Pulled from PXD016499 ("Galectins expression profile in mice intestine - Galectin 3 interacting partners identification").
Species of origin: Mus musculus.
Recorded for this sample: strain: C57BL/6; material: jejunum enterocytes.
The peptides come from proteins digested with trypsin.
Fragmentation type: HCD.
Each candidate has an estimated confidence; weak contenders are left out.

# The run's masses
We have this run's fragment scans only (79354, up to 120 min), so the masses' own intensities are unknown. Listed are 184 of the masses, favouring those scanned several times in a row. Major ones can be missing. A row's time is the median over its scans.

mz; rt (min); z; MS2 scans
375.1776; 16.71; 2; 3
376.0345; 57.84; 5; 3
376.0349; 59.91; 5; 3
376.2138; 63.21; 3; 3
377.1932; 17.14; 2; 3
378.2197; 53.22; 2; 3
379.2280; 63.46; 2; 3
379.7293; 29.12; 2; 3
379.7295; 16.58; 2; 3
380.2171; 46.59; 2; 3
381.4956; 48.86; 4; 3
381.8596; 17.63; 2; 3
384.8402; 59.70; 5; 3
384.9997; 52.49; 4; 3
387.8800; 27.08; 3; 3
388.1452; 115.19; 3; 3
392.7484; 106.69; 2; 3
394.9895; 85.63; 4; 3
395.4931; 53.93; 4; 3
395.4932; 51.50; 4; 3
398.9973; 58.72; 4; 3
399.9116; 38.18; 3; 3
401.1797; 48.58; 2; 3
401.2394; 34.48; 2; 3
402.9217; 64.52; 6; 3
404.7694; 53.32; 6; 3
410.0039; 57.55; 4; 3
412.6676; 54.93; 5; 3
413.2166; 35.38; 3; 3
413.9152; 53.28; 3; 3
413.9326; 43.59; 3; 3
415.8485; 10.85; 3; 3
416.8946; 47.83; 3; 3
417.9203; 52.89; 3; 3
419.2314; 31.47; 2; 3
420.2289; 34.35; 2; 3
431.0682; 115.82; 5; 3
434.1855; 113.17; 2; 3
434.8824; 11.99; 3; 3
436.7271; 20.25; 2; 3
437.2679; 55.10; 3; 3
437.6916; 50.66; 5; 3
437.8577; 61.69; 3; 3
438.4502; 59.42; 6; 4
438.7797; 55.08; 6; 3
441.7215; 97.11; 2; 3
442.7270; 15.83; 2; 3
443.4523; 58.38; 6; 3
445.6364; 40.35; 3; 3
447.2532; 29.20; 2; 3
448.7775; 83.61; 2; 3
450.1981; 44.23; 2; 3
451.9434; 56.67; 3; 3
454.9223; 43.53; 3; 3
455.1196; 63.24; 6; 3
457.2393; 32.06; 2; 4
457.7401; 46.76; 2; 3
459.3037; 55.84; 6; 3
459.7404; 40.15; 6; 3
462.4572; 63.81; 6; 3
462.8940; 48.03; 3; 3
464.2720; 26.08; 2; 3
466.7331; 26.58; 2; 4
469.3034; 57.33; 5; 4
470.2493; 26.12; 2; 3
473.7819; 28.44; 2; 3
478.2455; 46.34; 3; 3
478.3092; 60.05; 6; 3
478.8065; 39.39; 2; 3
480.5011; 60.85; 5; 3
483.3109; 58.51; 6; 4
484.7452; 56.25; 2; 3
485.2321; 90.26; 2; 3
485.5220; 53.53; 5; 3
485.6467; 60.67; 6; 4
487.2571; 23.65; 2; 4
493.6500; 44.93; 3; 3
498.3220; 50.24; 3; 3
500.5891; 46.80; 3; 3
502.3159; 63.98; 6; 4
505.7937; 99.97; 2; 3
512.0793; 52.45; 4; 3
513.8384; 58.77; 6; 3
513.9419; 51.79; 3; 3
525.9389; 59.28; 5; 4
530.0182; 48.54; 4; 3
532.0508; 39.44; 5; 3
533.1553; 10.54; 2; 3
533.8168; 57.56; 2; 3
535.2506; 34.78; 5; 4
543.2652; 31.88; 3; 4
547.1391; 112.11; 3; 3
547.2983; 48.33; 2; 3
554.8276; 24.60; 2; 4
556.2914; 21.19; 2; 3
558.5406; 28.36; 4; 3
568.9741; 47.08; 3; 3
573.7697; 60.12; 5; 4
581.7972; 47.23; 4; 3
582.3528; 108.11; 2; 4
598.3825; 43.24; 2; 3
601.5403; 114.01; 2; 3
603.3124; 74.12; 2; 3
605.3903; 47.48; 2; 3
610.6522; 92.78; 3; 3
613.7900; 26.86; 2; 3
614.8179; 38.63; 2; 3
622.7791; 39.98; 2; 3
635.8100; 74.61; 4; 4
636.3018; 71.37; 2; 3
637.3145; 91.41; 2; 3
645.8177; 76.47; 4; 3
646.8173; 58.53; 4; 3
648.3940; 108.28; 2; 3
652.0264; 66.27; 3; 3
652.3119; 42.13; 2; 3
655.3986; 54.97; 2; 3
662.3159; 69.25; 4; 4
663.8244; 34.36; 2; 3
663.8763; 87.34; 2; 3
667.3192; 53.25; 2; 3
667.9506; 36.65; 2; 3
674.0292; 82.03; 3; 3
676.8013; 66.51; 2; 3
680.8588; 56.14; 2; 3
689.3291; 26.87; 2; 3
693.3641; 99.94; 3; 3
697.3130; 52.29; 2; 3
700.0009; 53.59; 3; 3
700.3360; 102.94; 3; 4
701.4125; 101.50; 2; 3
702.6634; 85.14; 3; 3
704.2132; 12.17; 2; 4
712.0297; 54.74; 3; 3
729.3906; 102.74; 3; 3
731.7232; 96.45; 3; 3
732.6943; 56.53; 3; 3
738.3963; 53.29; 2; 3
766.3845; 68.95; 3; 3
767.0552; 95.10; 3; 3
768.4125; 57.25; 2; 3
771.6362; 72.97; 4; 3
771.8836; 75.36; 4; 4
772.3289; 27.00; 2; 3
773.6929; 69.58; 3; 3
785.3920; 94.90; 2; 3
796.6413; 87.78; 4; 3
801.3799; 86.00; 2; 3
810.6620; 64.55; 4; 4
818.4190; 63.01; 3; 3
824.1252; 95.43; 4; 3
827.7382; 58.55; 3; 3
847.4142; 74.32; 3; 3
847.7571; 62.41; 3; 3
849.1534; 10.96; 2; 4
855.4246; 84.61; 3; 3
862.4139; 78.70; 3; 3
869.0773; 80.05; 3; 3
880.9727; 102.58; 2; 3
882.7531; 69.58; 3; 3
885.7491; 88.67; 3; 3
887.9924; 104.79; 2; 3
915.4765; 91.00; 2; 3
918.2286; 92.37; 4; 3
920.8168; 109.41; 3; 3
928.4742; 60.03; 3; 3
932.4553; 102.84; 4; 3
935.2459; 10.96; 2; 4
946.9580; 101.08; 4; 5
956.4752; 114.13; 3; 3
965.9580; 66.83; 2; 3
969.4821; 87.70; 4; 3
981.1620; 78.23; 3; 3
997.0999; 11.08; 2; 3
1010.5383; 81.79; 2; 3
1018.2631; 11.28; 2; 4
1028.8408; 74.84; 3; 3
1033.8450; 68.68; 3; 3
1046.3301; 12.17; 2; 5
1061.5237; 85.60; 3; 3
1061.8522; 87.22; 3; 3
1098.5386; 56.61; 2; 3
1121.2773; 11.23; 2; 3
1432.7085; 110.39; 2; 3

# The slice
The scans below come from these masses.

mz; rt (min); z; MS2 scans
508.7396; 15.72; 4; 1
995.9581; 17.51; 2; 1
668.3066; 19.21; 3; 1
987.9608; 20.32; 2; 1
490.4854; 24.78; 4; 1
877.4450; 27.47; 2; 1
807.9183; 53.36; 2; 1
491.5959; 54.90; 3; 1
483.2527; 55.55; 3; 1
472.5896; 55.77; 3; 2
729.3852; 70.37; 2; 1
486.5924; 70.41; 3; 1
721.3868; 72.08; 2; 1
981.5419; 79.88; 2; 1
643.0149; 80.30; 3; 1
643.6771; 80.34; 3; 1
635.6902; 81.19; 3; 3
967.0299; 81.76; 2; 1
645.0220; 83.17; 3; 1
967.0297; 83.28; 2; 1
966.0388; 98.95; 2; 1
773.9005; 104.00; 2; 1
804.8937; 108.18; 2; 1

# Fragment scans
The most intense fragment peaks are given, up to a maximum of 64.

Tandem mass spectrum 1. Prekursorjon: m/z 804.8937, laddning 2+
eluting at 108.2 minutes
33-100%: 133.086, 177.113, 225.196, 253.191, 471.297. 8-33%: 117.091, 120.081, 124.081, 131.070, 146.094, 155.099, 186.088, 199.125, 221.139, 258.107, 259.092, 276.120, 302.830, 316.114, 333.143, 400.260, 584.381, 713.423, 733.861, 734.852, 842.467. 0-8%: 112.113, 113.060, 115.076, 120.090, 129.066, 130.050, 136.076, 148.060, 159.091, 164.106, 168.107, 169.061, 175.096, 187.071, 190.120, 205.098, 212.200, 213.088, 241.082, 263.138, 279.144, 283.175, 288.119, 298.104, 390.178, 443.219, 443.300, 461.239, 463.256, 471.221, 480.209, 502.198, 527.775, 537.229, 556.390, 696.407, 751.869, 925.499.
Labelled peaks: b4 471.297; b2 253.191; a2 225.196; b3 400.260; imm F 120.081; GQ internal 186.088; y3-17 316.114; b5 584.381; y2-17 259.092; b6 713.423; y2-18 258.107; b7 842.467; y2 276.120; y3 333.143; b8-18 925.499; a1 112.113; EG-18 internal 169.061; GF internal 205.098; y1 148.060; a4 443.300; a5 556.390; GFGQ internal 390.178; y4 480.209; EG internal 187.071; TEG internal 288.119; FAIE internal 461.239; y1-18 130.050; y5 537.229
Putative peptide: (+26.02)-LLFAIEETEGFGQE
Probability: 90%

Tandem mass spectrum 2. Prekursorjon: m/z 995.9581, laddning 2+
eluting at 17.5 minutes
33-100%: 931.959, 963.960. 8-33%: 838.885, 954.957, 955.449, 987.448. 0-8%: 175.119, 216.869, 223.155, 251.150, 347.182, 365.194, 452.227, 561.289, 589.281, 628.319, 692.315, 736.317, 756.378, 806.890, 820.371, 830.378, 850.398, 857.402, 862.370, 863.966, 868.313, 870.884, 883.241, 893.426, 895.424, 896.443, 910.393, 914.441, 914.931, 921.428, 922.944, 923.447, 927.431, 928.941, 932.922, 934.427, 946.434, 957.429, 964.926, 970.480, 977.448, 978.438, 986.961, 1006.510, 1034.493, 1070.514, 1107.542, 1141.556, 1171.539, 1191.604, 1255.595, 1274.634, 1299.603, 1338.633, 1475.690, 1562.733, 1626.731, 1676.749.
Labelled peaks: p-64^2+ 963.960; p-17^2+ 987.448; y15-64^2+ 838.885; y8 957.429; p-18^2+ 986.961; y15^2+ 870.884; b2 251.150; y7 820.371; b3-18 347.182; y6 692.315; a5 561.289; y16-64^2+ 895.424; y12-64 1338.633; b9 1034.493; b9-64 970.480; y11 1255.595; b5 589.281; y9-64 1006.510; y6-64 628.319; a2 223.155; y11-64 1191.604; y7-64 756.378; b10 1171.539; y14-64 1562.733; b4 452.227; y16^2+ 927.431; y1 175.119; y10 1141.556; b3 365.194; y13-64 1475.690; b10-64 1107.542; y9 1070.514; b8-64 857.402; y15-17^2+ 862.370; b6 736.317; y14 1626.731; b11 1299.603
Putative peptide: HLNSHM(+15.99)NALHQGM(+15.99)QANR
Probability: 99%

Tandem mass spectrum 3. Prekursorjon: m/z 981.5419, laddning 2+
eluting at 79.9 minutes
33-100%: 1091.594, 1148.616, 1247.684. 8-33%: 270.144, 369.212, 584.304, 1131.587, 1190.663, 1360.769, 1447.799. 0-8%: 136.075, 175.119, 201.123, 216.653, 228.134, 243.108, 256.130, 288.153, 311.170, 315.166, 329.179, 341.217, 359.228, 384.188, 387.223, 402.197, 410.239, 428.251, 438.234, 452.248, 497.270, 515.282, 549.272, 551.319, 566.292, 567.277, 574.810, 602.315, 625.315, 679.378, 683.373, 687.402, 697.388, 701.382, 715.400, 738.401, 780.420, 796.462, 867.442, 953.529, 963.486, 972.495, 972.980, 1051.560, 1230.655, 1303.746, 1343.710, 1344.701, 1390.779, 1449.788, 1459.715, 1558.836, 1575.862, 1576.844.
Labelled peaks: y10 1148.616; y11 1247.684; y13 1447.799; b3-18 270.144; b6-18 584.304; y10-17 1131.587; b4-18 369.212; y12 1360.769; SSVQ internal 402.197; b6 602.315; y14 1575.862; b7-18 697.388; b5-18 497.270; b5 515.282; b16-17 1576.844; y6 738.401; y7 867.442; y1 175.119; b7 715.400; VQSI internal 428.251; QSI internal 329.179; VQ internal 228.134; SVQ internal 315.166; b2 201.123; y5 625.315; b4 387.223; y11-17 1230.655; y9 1051.560; b8-18 796.462; y10^2+ 574.810; a4 359.228; QSI-18 internal 311.170; b3 288.153; y14-17 1558.836; a7 687.402
Putative peptide: ISSVQSIVPALEIANAH(+57.02)R
Probability: 70%

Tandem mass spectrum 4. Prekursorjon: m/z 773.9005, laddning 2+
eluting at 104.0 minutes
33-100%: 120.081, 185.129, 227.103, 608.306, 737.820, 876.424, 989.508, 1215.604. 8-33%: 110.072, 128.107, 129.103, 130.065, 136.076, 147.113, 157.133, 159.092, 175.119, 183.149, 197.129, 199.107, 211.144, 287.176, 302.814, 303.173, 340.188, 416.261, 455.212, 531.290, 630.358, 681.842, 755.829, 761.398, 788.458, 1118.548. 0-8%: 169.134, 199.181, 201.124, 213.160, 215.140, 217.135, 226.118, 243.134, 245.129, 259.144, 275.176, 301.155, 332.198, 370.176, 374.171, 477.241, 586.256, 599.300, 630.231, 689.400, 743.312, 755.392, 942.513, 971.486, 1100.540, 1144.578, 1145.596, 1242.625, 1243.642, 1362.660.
Labelled peaks: imm F 120.081; y10 1215.604; y10^2+ 608.306; y8 989.508; y7 876.424; PE internal 227.103; b2 185.129; y6 761.398; y9 1118.548; y3 416.261; y11^2+ 681.842; PE-28 internal 199.107; y1 175.119; y5 630.358; y4 531.290; a2 157.133; PEL internal 340.188; PELD internal 455.212; FP-28 internal 217.135; FP internal 245.129; EL-28 internal 215.140; FPE internal 374.171; y10-18^2+ 599.300; EL internal 243.134; PELDM internal 586.256; y11 1362.660; y9-18 1100.540; b3 332.198
Putative peptide: LAFPELDMVDLQR
Probability: 99%

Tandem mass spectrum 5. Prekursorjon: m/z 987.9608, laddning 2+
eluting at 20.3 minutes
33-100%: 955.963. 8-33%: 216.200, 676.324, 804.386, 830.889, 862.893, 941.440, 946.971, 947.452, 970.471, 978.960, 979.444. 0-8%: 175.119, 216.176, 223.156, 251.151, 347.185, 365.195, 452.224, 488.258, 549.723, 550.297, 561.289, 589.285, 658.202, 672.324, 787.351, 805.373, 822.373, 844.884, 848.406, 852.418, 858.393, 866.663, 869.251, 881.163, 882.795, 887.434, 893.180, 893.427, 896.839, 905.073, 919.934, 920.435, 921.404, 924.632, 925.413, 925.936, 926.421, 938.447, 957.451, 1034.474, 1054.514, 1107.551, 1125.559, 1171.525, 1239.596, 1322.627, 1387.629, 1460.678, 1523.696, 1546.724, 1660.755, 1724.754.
Compared with scan 2, this peptide measures about 15.99 Da lighter. The peaks in common include that scan's b2, b3, b4, b5, b9, b10 and y1. Moved by the same mass: that scan's y6 to 676.324, y7 to 804.386, y8 to 941.440, y9 to 1054.514, y10 to 1125.559.
Labelled peaks: p-64^2+ 955.963; p-17^2+ 979.444; y8 941.440; y7 804.386; y15-64^2+ 830.889; p-18^2+ 978.960; y15^2+ 862.893; y6 676.324; y9 1054.514; b2 251.151; b5 589.285; y10 1125.559; y1 175.119; y11 1239.596; a5 561.289; b3-18 347.185; b4 452.224; b8 921.404; a2 223.156; b3 365.195; y14-64 1546.724; y7-17 787.351; y15 1724.754; b9 1034.474; y13 1523.696; y4 488.258; b6-64 672.324; b10 1171.525; b10-64 1107.551
Putative peptide: HLNSHM(+15.99)NALHQGMQANR
Probability: 99%

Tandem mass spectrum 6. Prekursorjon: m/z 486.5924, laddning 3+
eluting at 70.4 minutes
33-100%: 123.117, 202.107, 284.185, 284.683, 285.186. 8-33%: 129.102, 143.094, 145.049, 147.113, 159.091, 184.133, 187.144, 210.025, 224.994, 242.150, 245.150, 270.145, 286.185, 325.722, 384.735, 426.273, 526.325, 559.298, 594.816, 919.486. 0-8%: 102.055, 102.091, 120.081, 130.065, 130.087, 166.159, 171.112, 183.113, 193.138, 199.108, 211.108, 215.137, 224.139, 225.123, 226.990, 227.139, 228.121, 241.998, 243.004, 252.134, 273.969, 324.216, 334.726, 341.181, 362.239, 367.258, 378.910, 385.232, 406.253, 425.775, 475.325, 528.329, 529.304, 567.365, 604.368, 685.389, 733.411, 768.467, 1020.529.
Labelled peaks: y9^2+ 559.298; y1-18 129.102; a2 242.150; imm W 159.091; b2 270.145; y10^2+ 594.816; y1 147.113; y7 919.486; y6 733.411; imm E 102.055; y8 1020.529; y5 604.368; y4 475.325; y1-17 130.087; y3 362.239; b2-18 252.134; b3 341.181
Putative peptide: (+42.01)-NLAPTWEELSKK
Probability: 70%

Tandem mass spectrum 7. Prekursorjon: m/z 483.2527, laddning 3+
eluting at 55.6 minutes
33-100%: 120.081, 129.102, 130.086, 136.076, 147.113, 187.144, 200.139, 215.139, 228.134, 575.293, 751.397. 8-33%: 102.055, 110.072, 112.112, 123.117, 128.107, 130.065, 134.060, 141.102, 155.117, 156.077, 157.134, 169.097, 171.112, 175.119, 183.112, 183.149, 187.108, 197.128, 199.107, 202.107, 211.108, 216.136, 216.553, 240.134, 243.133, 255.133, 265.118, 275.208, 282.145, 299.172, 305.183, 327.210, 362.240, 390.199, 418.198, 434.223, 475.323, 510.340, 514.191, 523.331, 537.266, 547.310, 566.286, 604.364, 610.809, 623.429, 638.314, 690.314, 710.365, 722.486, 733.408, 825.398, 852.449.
Labelled peaks: a2 200.139; y1-18 129.102; b2 228.134; y1 147.113; y9^2+ 575.293; y1-17 130.086; y6 733.408; y3 362.240; b3 299.172; imm E 102.055; y5 604.364; y9-18^2+ 566.286; b2-17 211.108; y2 275.208; y10^2+ 610.809; y4 475.323; b3-17 282.145
Putative peptide: NLAPTW(+31.99)EELSKK
Probability: 85%

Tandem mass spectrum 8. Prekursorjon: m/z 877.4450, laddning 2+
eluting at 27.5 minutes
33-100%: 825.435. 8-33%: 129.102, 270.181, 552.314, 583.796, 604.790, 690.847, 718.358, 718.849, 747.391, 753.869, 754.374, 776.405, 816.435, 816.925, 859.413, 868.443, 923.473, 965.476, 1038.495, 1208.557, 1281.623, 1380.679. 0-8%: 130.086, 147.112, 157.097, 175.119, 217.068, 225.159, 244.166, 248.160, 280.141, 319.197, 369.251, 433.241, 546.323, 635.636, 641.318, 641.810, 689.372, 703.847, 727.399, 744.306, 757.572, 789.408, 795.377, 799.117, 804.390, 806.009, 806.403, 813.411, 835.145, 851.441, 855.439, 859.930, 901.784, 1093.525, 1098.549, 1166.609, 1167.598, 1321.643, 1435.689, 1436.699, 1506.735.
Labelled peaks: p-18^2+ 868.443; y1-18 129.102; b11 1208.557; b14^2+ isotope 754.374; b13^2+ 718.358; b11^2+ 604.790; b14^2+ 753.869; b9 965.476; y5 546.323; y14^2+ 806.403; y2 248.160; b3 280.141; y7 789.408; b12 1321.643; b15-18^2+ 795.377; b15^2+ 804.390; y4 433.241; y1 147.112; b14 1506.735; b13 isotope 1436.699; y1-17 130.086; y3 319.197; b10 1093.525; b13 1435.689
Putative peptide: AAHTAERLDQDINATK
Probability: 99%

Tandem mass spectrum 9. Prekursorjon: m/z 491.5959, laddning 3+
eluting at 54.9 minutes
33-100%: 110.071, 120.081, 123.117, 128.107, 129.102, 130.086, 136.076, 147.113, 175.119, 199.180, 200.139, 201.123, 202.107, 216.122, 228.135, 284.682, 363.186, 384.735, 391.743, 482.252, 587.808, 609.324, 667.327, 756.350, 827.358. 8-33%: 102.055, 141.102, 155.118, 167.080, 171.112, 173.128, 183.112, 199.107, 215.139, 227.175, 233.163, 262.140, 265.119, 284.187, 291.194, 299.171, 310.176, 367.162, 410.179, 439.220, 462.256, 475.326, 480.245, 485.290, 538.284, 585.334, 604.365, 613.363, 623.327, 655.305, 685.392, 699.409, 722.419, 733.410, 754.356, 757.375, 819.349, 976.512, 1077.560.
Labelled peaks: a2 200.139; y1-18 129.102; y1 147.113; y9^2+ 587.808; y1-17 130.086; b2 228.135; y10^2+ 623.327; y8 1077.560; y5 604.365; b5-17 480.245; b3 299.171; imm E 102.055; y7 976.512; y4 475.326
Putative peptide: NLAPTWE(+57.02)ELSKK
Probability: 45%

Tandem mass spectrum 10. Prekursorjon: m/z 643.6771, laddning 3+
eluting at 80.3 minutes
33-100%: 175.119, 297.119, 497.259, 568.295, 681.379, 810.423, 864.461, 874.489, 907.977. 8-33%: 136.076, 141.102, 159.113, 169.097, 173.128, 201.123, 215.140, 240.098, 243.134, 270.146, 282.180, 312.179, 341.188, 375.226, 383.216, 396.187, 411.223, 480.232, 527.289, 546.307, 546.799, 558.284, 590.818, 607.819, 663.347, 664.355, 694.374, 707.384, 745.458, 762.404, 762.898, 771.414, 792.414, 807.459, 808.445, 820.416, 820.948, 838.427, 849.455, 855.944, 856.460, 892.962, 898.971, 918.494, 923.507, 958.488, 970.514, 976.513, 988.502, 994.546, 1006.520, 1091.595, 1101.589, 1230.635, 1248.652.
Labelled peaks: nothing assigned
Putative peptide: unassigned

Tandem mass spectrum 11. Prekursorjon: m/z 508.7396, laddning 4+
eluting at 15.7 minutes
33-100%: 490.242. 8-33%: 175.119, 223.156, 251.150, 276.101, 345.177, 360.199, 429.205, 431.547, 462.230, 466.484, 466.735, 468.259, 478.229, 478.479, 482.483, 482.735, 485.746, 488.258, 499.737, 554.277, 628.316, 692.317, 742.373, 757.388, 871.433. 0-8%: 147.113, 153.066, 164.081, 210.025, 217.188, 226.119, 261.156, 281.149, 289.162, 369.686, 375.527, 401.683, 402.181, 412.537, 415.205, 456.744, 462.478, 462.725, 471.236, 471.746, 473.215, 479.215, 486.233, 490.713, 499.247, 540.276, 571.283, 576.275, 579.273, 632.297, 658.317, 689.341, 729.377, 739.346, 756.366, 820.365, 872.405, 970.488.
Relative to scan 2, the neutral mass is about 41.03 Da heavier. The peaks in common include that scan's b2, y1, y6 and y7.
Labelled peaks: y6-64 628.316; y1 175.119; b2 251.150; y4 488.258; y6 692.317; y3 360.199; a2 223.156; y8^2+ 479.215; y10^2+ 571.283; y7 820.365; y4-17 471.236; b15^2+ 872.405; y2 289.162; y7-17^2+ 402.181; y16^3+ 632.297
Putative peptide: HLNSHM(+57.02)NALHQGM(+15.99)QANR
Probability: 50%
Could also be: HLNSH(+57.02)MNALHQGM(+15.99)QANR 10%; (+57.02)-HLNSHMNALHQGM(+15.99)QANR 10%

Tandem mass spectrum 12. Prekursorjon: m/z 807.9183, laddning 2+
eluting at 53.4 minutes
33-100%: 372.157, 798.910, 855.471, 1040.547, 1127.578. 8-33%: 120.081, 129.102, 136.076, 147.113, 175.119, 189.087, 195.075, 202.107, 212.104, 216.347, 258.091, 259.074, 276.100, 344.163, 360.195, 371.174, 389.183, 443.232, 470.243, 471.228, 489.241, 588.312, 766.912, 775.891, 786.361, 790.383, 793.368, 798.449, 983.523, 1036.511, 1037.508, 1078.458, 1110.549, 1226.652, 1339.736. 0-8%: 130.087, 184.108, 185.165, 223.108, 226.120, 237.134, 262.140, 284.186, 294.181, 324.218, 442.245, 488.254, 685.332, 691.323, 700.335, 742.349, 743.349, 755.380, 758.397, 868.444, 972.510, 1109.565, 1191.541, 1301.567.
Labelled peaks: y11 1127.578; p-18^2+ 798.910; b3-17 372.157; y8 855.471; y10 1040.547; y12 1226.652; y4 489.241; b2-17 259.074; y13 1339.736; y1 175.119; b2 276.100; y7 798.449; b4-17 471.228; b3 389.183; y3 360.195; y9 983.523; b3-18 371.174; b4-18 470.243; y5 588.312; b2-64 212.104; y11-17 1110.549; b2-18 258.091; b4 488.254; b7-17 743.349; b11-17 1109.565; b7-18 742.349
Putative peptide: QM(+15.99)LVSGQGPLVENAR
Probability: 99%

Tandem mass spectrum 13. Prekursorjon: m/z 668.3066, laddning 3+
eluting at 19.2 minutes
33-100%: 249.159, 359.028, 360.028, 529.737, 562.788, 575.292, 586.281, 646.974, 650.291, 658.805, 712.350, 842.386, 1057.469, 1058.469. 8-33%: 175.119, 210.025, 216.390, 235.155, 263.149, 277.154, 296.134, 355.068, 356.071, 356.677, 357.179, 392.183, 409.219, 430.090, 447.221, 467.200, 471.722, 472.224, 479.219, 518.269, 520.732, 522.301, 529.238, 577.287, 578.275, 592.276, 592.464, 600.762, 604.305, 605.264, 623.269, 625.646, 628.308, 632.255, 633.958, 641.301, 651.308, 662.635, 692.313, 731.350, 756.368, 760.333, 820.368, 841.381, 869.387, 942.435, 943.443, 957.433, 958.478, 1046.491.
Labelled peaks: p-64^3+ 646.974; y1 175.119; y6 692.313; y8^2+ 479.219; y11^2+ 628.308; b8^2+ 467.200; y7-64 756.368; y7 820.368; b9 1046.491; p-17^3+ 662.635; y8 957.433; y8-64^2+ 447.221; b10^2+ 592.276
Putative peptide: HLNS(+27.99)HMNALHQGM(+15.99)QANR
Probability: 20%
Could also be: (+27.99)-HLNSHMNALHQGM(+15.99)QANR 15%

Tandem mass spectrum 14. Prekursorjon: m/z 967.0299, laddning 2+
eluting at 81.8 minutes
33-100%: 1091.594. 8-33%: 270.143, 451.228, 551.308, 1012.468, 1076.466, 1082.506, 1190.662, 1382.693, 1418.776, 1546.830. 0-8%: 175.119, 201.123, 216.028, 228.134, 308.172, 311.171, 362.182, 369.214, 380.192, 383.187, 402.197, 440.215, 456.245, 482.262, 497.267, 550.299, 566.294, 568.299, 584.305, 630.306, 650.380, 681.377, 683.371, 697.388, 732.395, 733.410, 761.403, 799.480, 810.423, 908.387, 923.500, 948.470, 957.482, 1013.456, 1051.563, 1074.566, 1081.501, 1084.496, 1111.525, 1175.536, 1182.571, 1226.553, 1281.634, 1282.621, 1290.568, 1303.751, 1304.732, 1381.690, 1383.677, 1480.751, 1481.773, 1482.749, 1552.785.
Labelled peaks: y10 1091.594; y11 1190.662; y13 1418.776; y14 1546.830; b3-18 270.143; y12 1303.751; b4-18 369.214; y1 175.119; y4 497.267; y7 810.423; VQS(+27.99)I internal 456.245; y8 923.500; y10-17 1074.566; y5 568.299; y6 681.377; SSVQ internal 402.197; VQ internal 228.134; b6 630.306; b2 201.123
Putative peptide: ISSVQS(+27.99)IVPALEIANAHR
Probability: 90%

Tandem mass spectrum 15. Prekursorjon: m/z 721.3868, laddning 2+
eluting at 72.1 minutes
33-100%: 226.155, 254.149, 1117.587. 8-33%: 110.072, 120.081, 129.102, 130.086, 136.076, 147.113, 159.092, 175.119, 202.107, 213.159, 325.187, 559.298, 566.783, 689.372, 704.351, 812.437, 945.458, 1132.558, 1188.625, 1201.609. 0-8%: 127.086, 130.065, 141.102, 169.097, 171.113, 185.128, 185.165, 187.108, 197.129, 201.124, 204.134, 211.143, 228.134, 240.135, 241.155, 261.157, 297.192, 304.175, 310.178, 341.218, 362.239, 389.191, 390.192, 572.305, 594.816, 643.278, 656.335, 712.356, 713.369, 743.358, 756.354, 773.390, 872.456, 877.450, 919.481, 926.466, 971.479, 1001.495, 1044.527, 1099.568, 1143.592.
Labelled peaks: b2 254.149; y9 1117.587; a2 226.155; y1-18 129.102; imm W 159.092; b3 325.187; y10 1188.625; y1 147.113; y9^2+ 559.298; y1-17 130.086; LS internal 201.124; y10^2+ 594.816; AP internal 169.097; PTWEEL internal 756.354; LA internal 185.128; y9-18 1099.568; AP-28 internal 141.102; y7 919.481; a3 297.192; y3 362.239
Putative peptide: (+26.02)-NLAPTWEELSKK
Probability: 35%

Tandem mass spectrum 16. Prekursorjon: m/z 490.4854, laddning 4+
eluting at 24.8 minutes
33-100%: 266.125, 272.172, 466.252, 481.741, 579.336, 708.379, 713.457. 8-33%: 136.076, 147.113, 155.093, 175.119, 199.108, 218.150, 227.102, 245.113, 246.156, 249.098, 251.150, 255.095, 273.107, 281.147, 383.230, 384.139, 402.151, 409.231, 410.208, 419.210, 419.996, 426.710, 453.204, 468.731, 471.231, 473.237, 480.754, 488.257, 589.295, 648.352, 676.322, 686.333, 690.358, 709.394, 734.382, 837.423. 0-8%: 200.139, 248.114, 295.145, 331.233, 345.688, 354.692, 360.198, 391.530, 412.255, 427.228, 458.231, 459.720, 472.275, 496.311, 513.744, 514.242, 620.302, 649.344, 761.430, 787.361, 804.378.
Compared with scan 5, this peptide measures about 15.99 Da lighter. Recurring here: that scan's b2, y1, y4, y6 and y7.
Labelled peaks: y1 175.119; y6 676.322; b8^2+ 453.204; y4 488.257; b2 251.150; y7 804.378; b5^2+ 295.145; y11^2+ 620.302; y7-17 787.361; y3 360.198
Putative peptide: HLNSHMNALHQGMQANR
Probability: 90%

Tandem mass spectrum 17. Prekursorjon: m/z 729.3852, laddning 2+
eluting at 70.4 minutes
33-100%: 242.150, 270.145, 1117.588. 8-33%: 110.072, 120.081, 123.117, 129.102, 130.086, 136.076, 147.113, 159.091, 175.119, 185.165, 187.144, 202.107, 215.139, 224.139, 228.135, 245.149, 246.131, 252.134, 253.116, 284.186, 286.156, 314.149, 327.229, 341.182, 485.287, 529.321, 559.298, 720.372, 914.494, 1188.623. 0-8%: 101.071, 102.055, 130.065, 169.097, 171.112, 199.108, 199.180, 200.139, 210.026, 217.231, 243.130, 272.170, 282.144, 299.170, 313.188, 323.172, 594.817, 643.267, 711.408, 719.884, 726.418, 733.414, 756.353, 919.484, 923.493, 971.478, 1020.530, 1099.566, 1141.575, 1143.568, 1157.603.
Labelled peaks: y9 1117.588; b2 270.145; a2 242.150; y9^2+ 559.298; y1-18 129.102; y10 1188.623; b3 341.182; b2-18 252.134; y1 147.113; imm W 159.091; y1-17 130.086; b2-17 253.116; PT-28 internal 171.112; y7 919.484; y10^2+ 594.817; PTWEEL internal 756.353; b3-18 323.172; y8 1020.530; a3 313.188; PT internal 199.108; y6 733.414; imm E 102.055; AP internal 169.097
Putative peptide: (+42.01)-NLAPTWEELSKK
Probability: 35%

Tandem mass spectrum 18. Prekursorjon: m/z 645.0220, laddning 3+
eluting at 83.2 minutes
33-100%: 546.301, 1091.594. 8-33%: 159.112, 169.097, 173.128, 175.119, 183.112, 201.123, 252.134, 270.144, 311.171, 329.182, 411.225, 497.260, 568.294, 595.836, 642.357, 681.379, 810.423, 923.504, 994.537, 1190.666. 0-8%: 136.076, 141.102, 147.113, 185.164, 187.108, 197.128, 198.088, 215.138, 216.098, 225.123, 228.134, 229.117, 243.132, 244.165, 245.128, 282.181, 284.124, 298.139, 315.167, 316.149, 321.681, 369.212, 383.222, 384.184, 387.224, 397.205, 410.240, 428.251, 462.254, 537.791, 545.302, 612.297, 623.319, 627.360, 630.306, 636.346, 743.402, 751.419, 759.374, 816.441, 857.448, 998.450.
The same neutral mass as scan 14, at another charge. Shared peaks include scan 14's y1, y4, y5, y6, y7, y8, y10 and y11.
Labelled peaks: y10 1091.594; y10^2+ 546.301; y5 568.294; y7 810.423; y6 681.379; b3-18 270.144; b2 201.123; y1 175.119; y8 923.504; y4 497.260; PALE internal 411.225; y11 1190.666; PA internal 169.097; y11^2+ 595.836; SV-28 internal 159.112; y9 994.537; b2-18 183.112; a2 173.128; PA-28 internal 141.102; PAL internal 282.181; y7-17^2+ 397.205; VQ internal 228.134; S(+27.99)I internal 229.117; b4 387.224; b4-18 369.212; SV internal 187.108; b6-18 612.297; LE internal 243.132; LE-18 internal 225.123; b6 630.306; LE-28 internal 215.138; VP internal 197.128; y10-17^2+ 537.791; SVQ internal 315.167; y8^2+ 462.254
Putative peptide: ISSVQS(+27.99)IVPALEIANAHR
Probability: 55%
Could also be: ISS(+27.99)VQSIVPALEIANAHR 20%; (+27.99)-ISSVQSIVPALEIANAHR 10%

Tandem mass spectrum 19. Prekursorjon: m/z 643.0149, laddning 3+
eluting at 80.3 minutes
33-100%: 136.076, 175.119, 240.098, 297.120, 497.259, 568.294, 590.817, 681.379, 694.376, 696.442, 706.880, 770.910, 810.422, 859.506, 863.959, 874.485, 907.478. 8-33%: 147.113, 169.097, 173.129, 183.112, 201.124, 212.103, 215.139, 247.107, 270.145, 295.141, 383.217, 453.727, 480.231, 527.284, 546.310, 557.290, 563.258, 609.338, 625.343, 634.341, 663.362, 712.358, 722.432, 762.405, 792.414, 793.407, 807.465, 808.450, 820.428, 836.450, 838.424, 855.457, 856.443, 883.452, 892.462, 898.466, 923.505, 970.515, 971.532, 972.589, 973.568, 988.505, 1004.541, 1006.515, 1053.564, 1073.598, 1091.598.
Labelled peaks: nothing assigned
Putative peptide: no reliable match

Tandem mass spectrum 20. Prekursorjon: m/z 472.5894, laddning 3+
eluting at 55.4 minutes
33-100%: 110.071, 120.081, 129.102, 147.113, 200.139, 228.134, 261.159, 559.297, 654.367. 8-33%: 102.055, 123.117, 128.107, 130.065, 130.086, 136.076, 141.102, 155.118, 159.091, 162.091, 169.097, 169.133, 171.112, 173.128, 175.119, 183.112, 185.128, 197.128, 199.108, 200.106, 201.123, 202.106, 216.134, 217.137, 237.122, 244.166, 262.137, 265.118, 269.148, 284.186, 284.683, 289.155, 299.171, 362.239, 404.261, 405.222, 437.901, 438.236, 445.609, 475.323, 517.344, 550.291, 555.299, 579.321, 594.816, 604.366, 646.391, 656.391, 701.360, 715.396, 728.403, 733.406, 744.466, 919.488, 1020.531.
Relative to scan 7, this peptide measures about 31.99 Da lighter. Recurring here: that scan's b2, b3, y1, y3, y4, y5 and y6. Moved by the same mass, divided by the ion's charge: scan 7's y9^2+ to 559.297, y10^2+ to 594.816.
Labelled peaks: a2 200.139; y9^2+ 559.297; y1-18 129.102; y1 147.113; b2 228.134; y7 919.488; imm W 159.091; y8 1020.531; y10^2+ 594.816; y1-17 130.086; y6 733.406; imm E 102.055; y5 604.366; y3 362.239; y4 475.323; b3 299.171; y9-18^2+ 550.291; y6-18 715.396
Putative peptide: NLAPTWEELSKK
Probability: 99%

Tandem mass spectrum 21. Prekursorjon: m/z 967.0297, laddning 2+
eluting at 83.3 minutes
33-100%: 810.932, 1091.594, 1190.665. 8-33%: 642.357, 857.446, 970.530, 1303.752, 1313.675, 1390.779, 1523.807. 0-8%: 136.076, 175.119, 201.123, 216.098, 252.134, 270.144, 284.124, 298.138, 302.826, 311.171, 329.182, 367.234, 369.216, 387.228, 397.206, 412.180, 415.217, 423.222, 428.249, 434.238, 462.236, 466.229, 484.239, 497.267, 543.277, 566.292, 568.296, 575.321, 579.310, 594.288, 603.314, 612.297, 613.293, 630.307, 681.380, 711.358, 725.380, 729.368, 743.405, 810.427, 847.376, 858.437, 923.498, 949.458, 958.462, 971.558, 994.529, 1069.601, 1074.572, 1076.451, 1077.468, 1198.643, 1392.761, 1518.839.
The same precursor as scan 14, but 2 min later. A modification may sit on another residue here, which would move the fragments between the two sites. The peaks in common include that scan's y1, y5, y6, y7, y8, y10, y11 and y12.
Labelled peaks: y10 1091.594; y11 1190.665; y13 1390.779; y12 1303.752; b6-18 612.297; y1 175.119; y14 1518.839; y6 681.380; b4-18 397.206; y10-17 1074.572; y7 810.427; b6 630.307; b3-18 298.138; b7-18 725.380; QSI-18 internal 311.171; b5 543.277; y5 568.296; y8 923.498; QS internal 216.098; QSI internal 329.182; VQSI internal 428.249; b2 201.123; b4 415.217
Putative peptide: ISS(+27.99)VQSIVPALEIANAHR
Probability: 55%
Could also be: (+27.99)-ISSVQSIVPALEIANAHR 30%

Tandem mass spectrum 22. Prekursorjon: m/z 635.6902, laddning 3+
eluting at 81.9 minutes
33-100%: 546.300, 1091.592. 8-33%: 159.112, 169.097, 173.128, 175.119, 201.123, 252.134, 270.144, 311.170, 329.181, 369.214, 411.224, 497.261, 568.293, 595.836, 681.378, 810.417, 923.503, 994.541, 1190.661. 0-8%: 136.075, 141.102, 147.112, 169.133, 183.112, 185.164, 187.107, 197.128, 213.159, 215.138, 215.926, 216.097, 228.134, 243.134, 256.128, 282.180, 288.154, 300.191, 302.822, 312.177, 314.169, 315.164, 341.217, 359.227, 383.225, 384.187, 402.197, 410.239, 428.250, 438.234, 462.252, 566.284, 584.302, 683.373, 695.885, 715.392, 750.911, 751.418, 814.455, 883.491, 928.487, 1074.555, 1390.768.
Compared with scan 14, this peptide measures about 28.00 Da lighter. The peaks in common include scan 14's y1, y4, y5, y6, y7, y8, y10 and y11. Moved by the same mass: scan 14's y13 to 1390.768.
Labelled peaks: y10 1091.592; y10^2+ 546.300; y5 568.293; y7 810.417; b3-18 270.144; y6 681.378; b2 201.123; y4 497.261; y11 1190.661; a2 173.128; QSI internal 329.181; y8 923.503; PALE internal 411.224; PA internal 169.097; y1 175.119; SV-28 internal 159.112; y9 994.541; y11^2+ 595.836; QSI-18 internal 311.170; b4-18 369.214; PAL internal 282.180; QS internal 216.097; VQ internal 228.134; IV-28 internal 185.164; VQSI internal 428.250; b2-18 183.112; LE internal 243.134; b6-18 584.302; IV internal 213.159; PA-28 internal 141.102; SVQ internal 315.164; LE-28 internal 215.138; SSVQ internal 402.197; y14-18^2+ isotope 751.418; SV internal 187.107; b3 288.154; SIV internal 300.191; y8^2+ 462.252; y14-18^2+ 750.911; b7 715.392; ALE internal 314.169; y13 1390.768; VP-28 internal 169.133; y13^2+ 695.885; VP internal 197.128; y2 312.177
Putative peptide: ISSVQSIVPALEIANAHR
Probability: 99%

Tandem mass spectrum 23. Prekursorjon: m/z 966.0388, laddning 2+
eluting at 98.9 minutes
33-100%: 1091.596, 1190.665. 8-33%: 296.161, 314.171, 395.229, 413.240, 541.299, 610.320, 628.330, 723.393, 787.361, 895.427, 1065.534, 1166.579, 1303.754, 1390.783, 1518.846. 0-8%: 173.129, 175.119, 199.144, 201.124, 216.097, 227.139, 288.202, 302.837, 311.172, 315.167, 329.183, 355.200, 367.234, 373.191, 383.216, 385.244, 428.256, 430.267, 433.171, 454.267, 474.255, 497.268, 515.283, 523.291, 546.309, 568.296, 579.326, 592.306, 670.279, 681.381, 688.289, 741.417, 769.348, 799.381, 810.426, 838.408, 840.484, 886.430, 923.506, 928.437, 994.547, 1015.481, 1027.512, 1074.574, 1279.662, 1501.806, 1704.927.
Relative to scan 22, this peptide measures about 26.01 Da heavier. Recurring here: that scan's y5, y6, y7, y8, y9, y10, y11 and y13. Moved by the same mass: scan 22's b2 to 227.139, b3 to 314.171, b7 to 741.417.
Labelled peaks: y10 1091.596; y11 1190.665; b6-18 610.320; b5 541.299; b6 628.330; y13 1390.783; b4-18 395.229; b3-18 296.161; b4 413.240; b3 314.171; y12 1303.754; y14 1518.846; b2 227.139; y1 175.119; a4 385.244; b8 840.484; b7 741.417; y3 383.216; a2 199.144; y7 810.426; SVQ internal 315.167; y6 681.381; y10-17 1074.574; y8 923.506; y14-17 1501.806; y5 568.296; QSI internal 329.183; QSI-18 internal 311.172; b5-18 523.291; y9 994.547; SI internal 201.124; QS internal 216.097; SI-28 internal 173.129; y16 1704.927
Putative peptide: (+26.02)-ISSVQSIVPALEIANAHR
Probability: 90%

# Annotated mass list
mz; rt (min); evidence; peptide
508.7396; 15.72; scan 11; HLNSHM(+57.02)NALHQGM(+15.99)QANR (uncertain)
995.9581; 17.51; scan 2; HLNSHM(+15.99)NALHQGM(+15.99)QANR
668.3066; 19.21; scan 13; HLNS(+27.99)HMNALHQGM(+15.99)QANR (only a guess)
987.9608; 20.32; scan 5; HLNSHM(+15.99)NALHQGMQANR
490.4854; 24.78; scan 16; HLNSHMNALHQGMQANR
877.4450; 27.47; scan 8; AAHTAERLDQDINATK
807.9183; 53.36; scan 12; QM(+15.99)LVSGQGPLVENAR
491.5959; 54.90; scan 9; NLAPTWE(+57.02)ELSKK (only a guess)
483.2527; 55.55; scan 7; NLAPTW(+31.99)EELSKK
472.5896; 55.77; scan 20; NLAPTWEELSKK
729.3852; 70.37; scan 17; (+42.01)-NLAPTWEELSKK (only a guess)
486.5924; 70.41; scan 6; (+42.01)-NLAPTWEELSKK (uncertain)
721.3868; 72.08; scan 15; (+26.02)-NLAPTWEELSKK (only a guess)
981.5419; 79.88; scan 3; ISSVQSIVPALEIANAH(+57.02)R (uncertain)
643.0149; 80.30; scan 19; unknown
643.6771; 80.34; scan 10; unknown
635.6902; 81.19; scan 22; ISSVQSIVPALEIANAHR
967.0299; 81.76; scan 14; ISSVQS(+27.99)IVPALEIANAHR
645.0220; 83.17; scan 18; ISSVQS(+27.99)IVPALEIANAHR (site uncertain)
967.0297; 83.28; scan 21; ISS(+27.99)VQSIVPALEIANAHR (site uncertain)
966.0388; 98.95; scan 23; (+26.02)-ISSVQSIVPALEIANAHR
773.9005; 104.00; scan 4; LAFPELDMVDLQR
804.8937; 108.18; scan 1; (+26.02)-LLFAIEETEGFGQE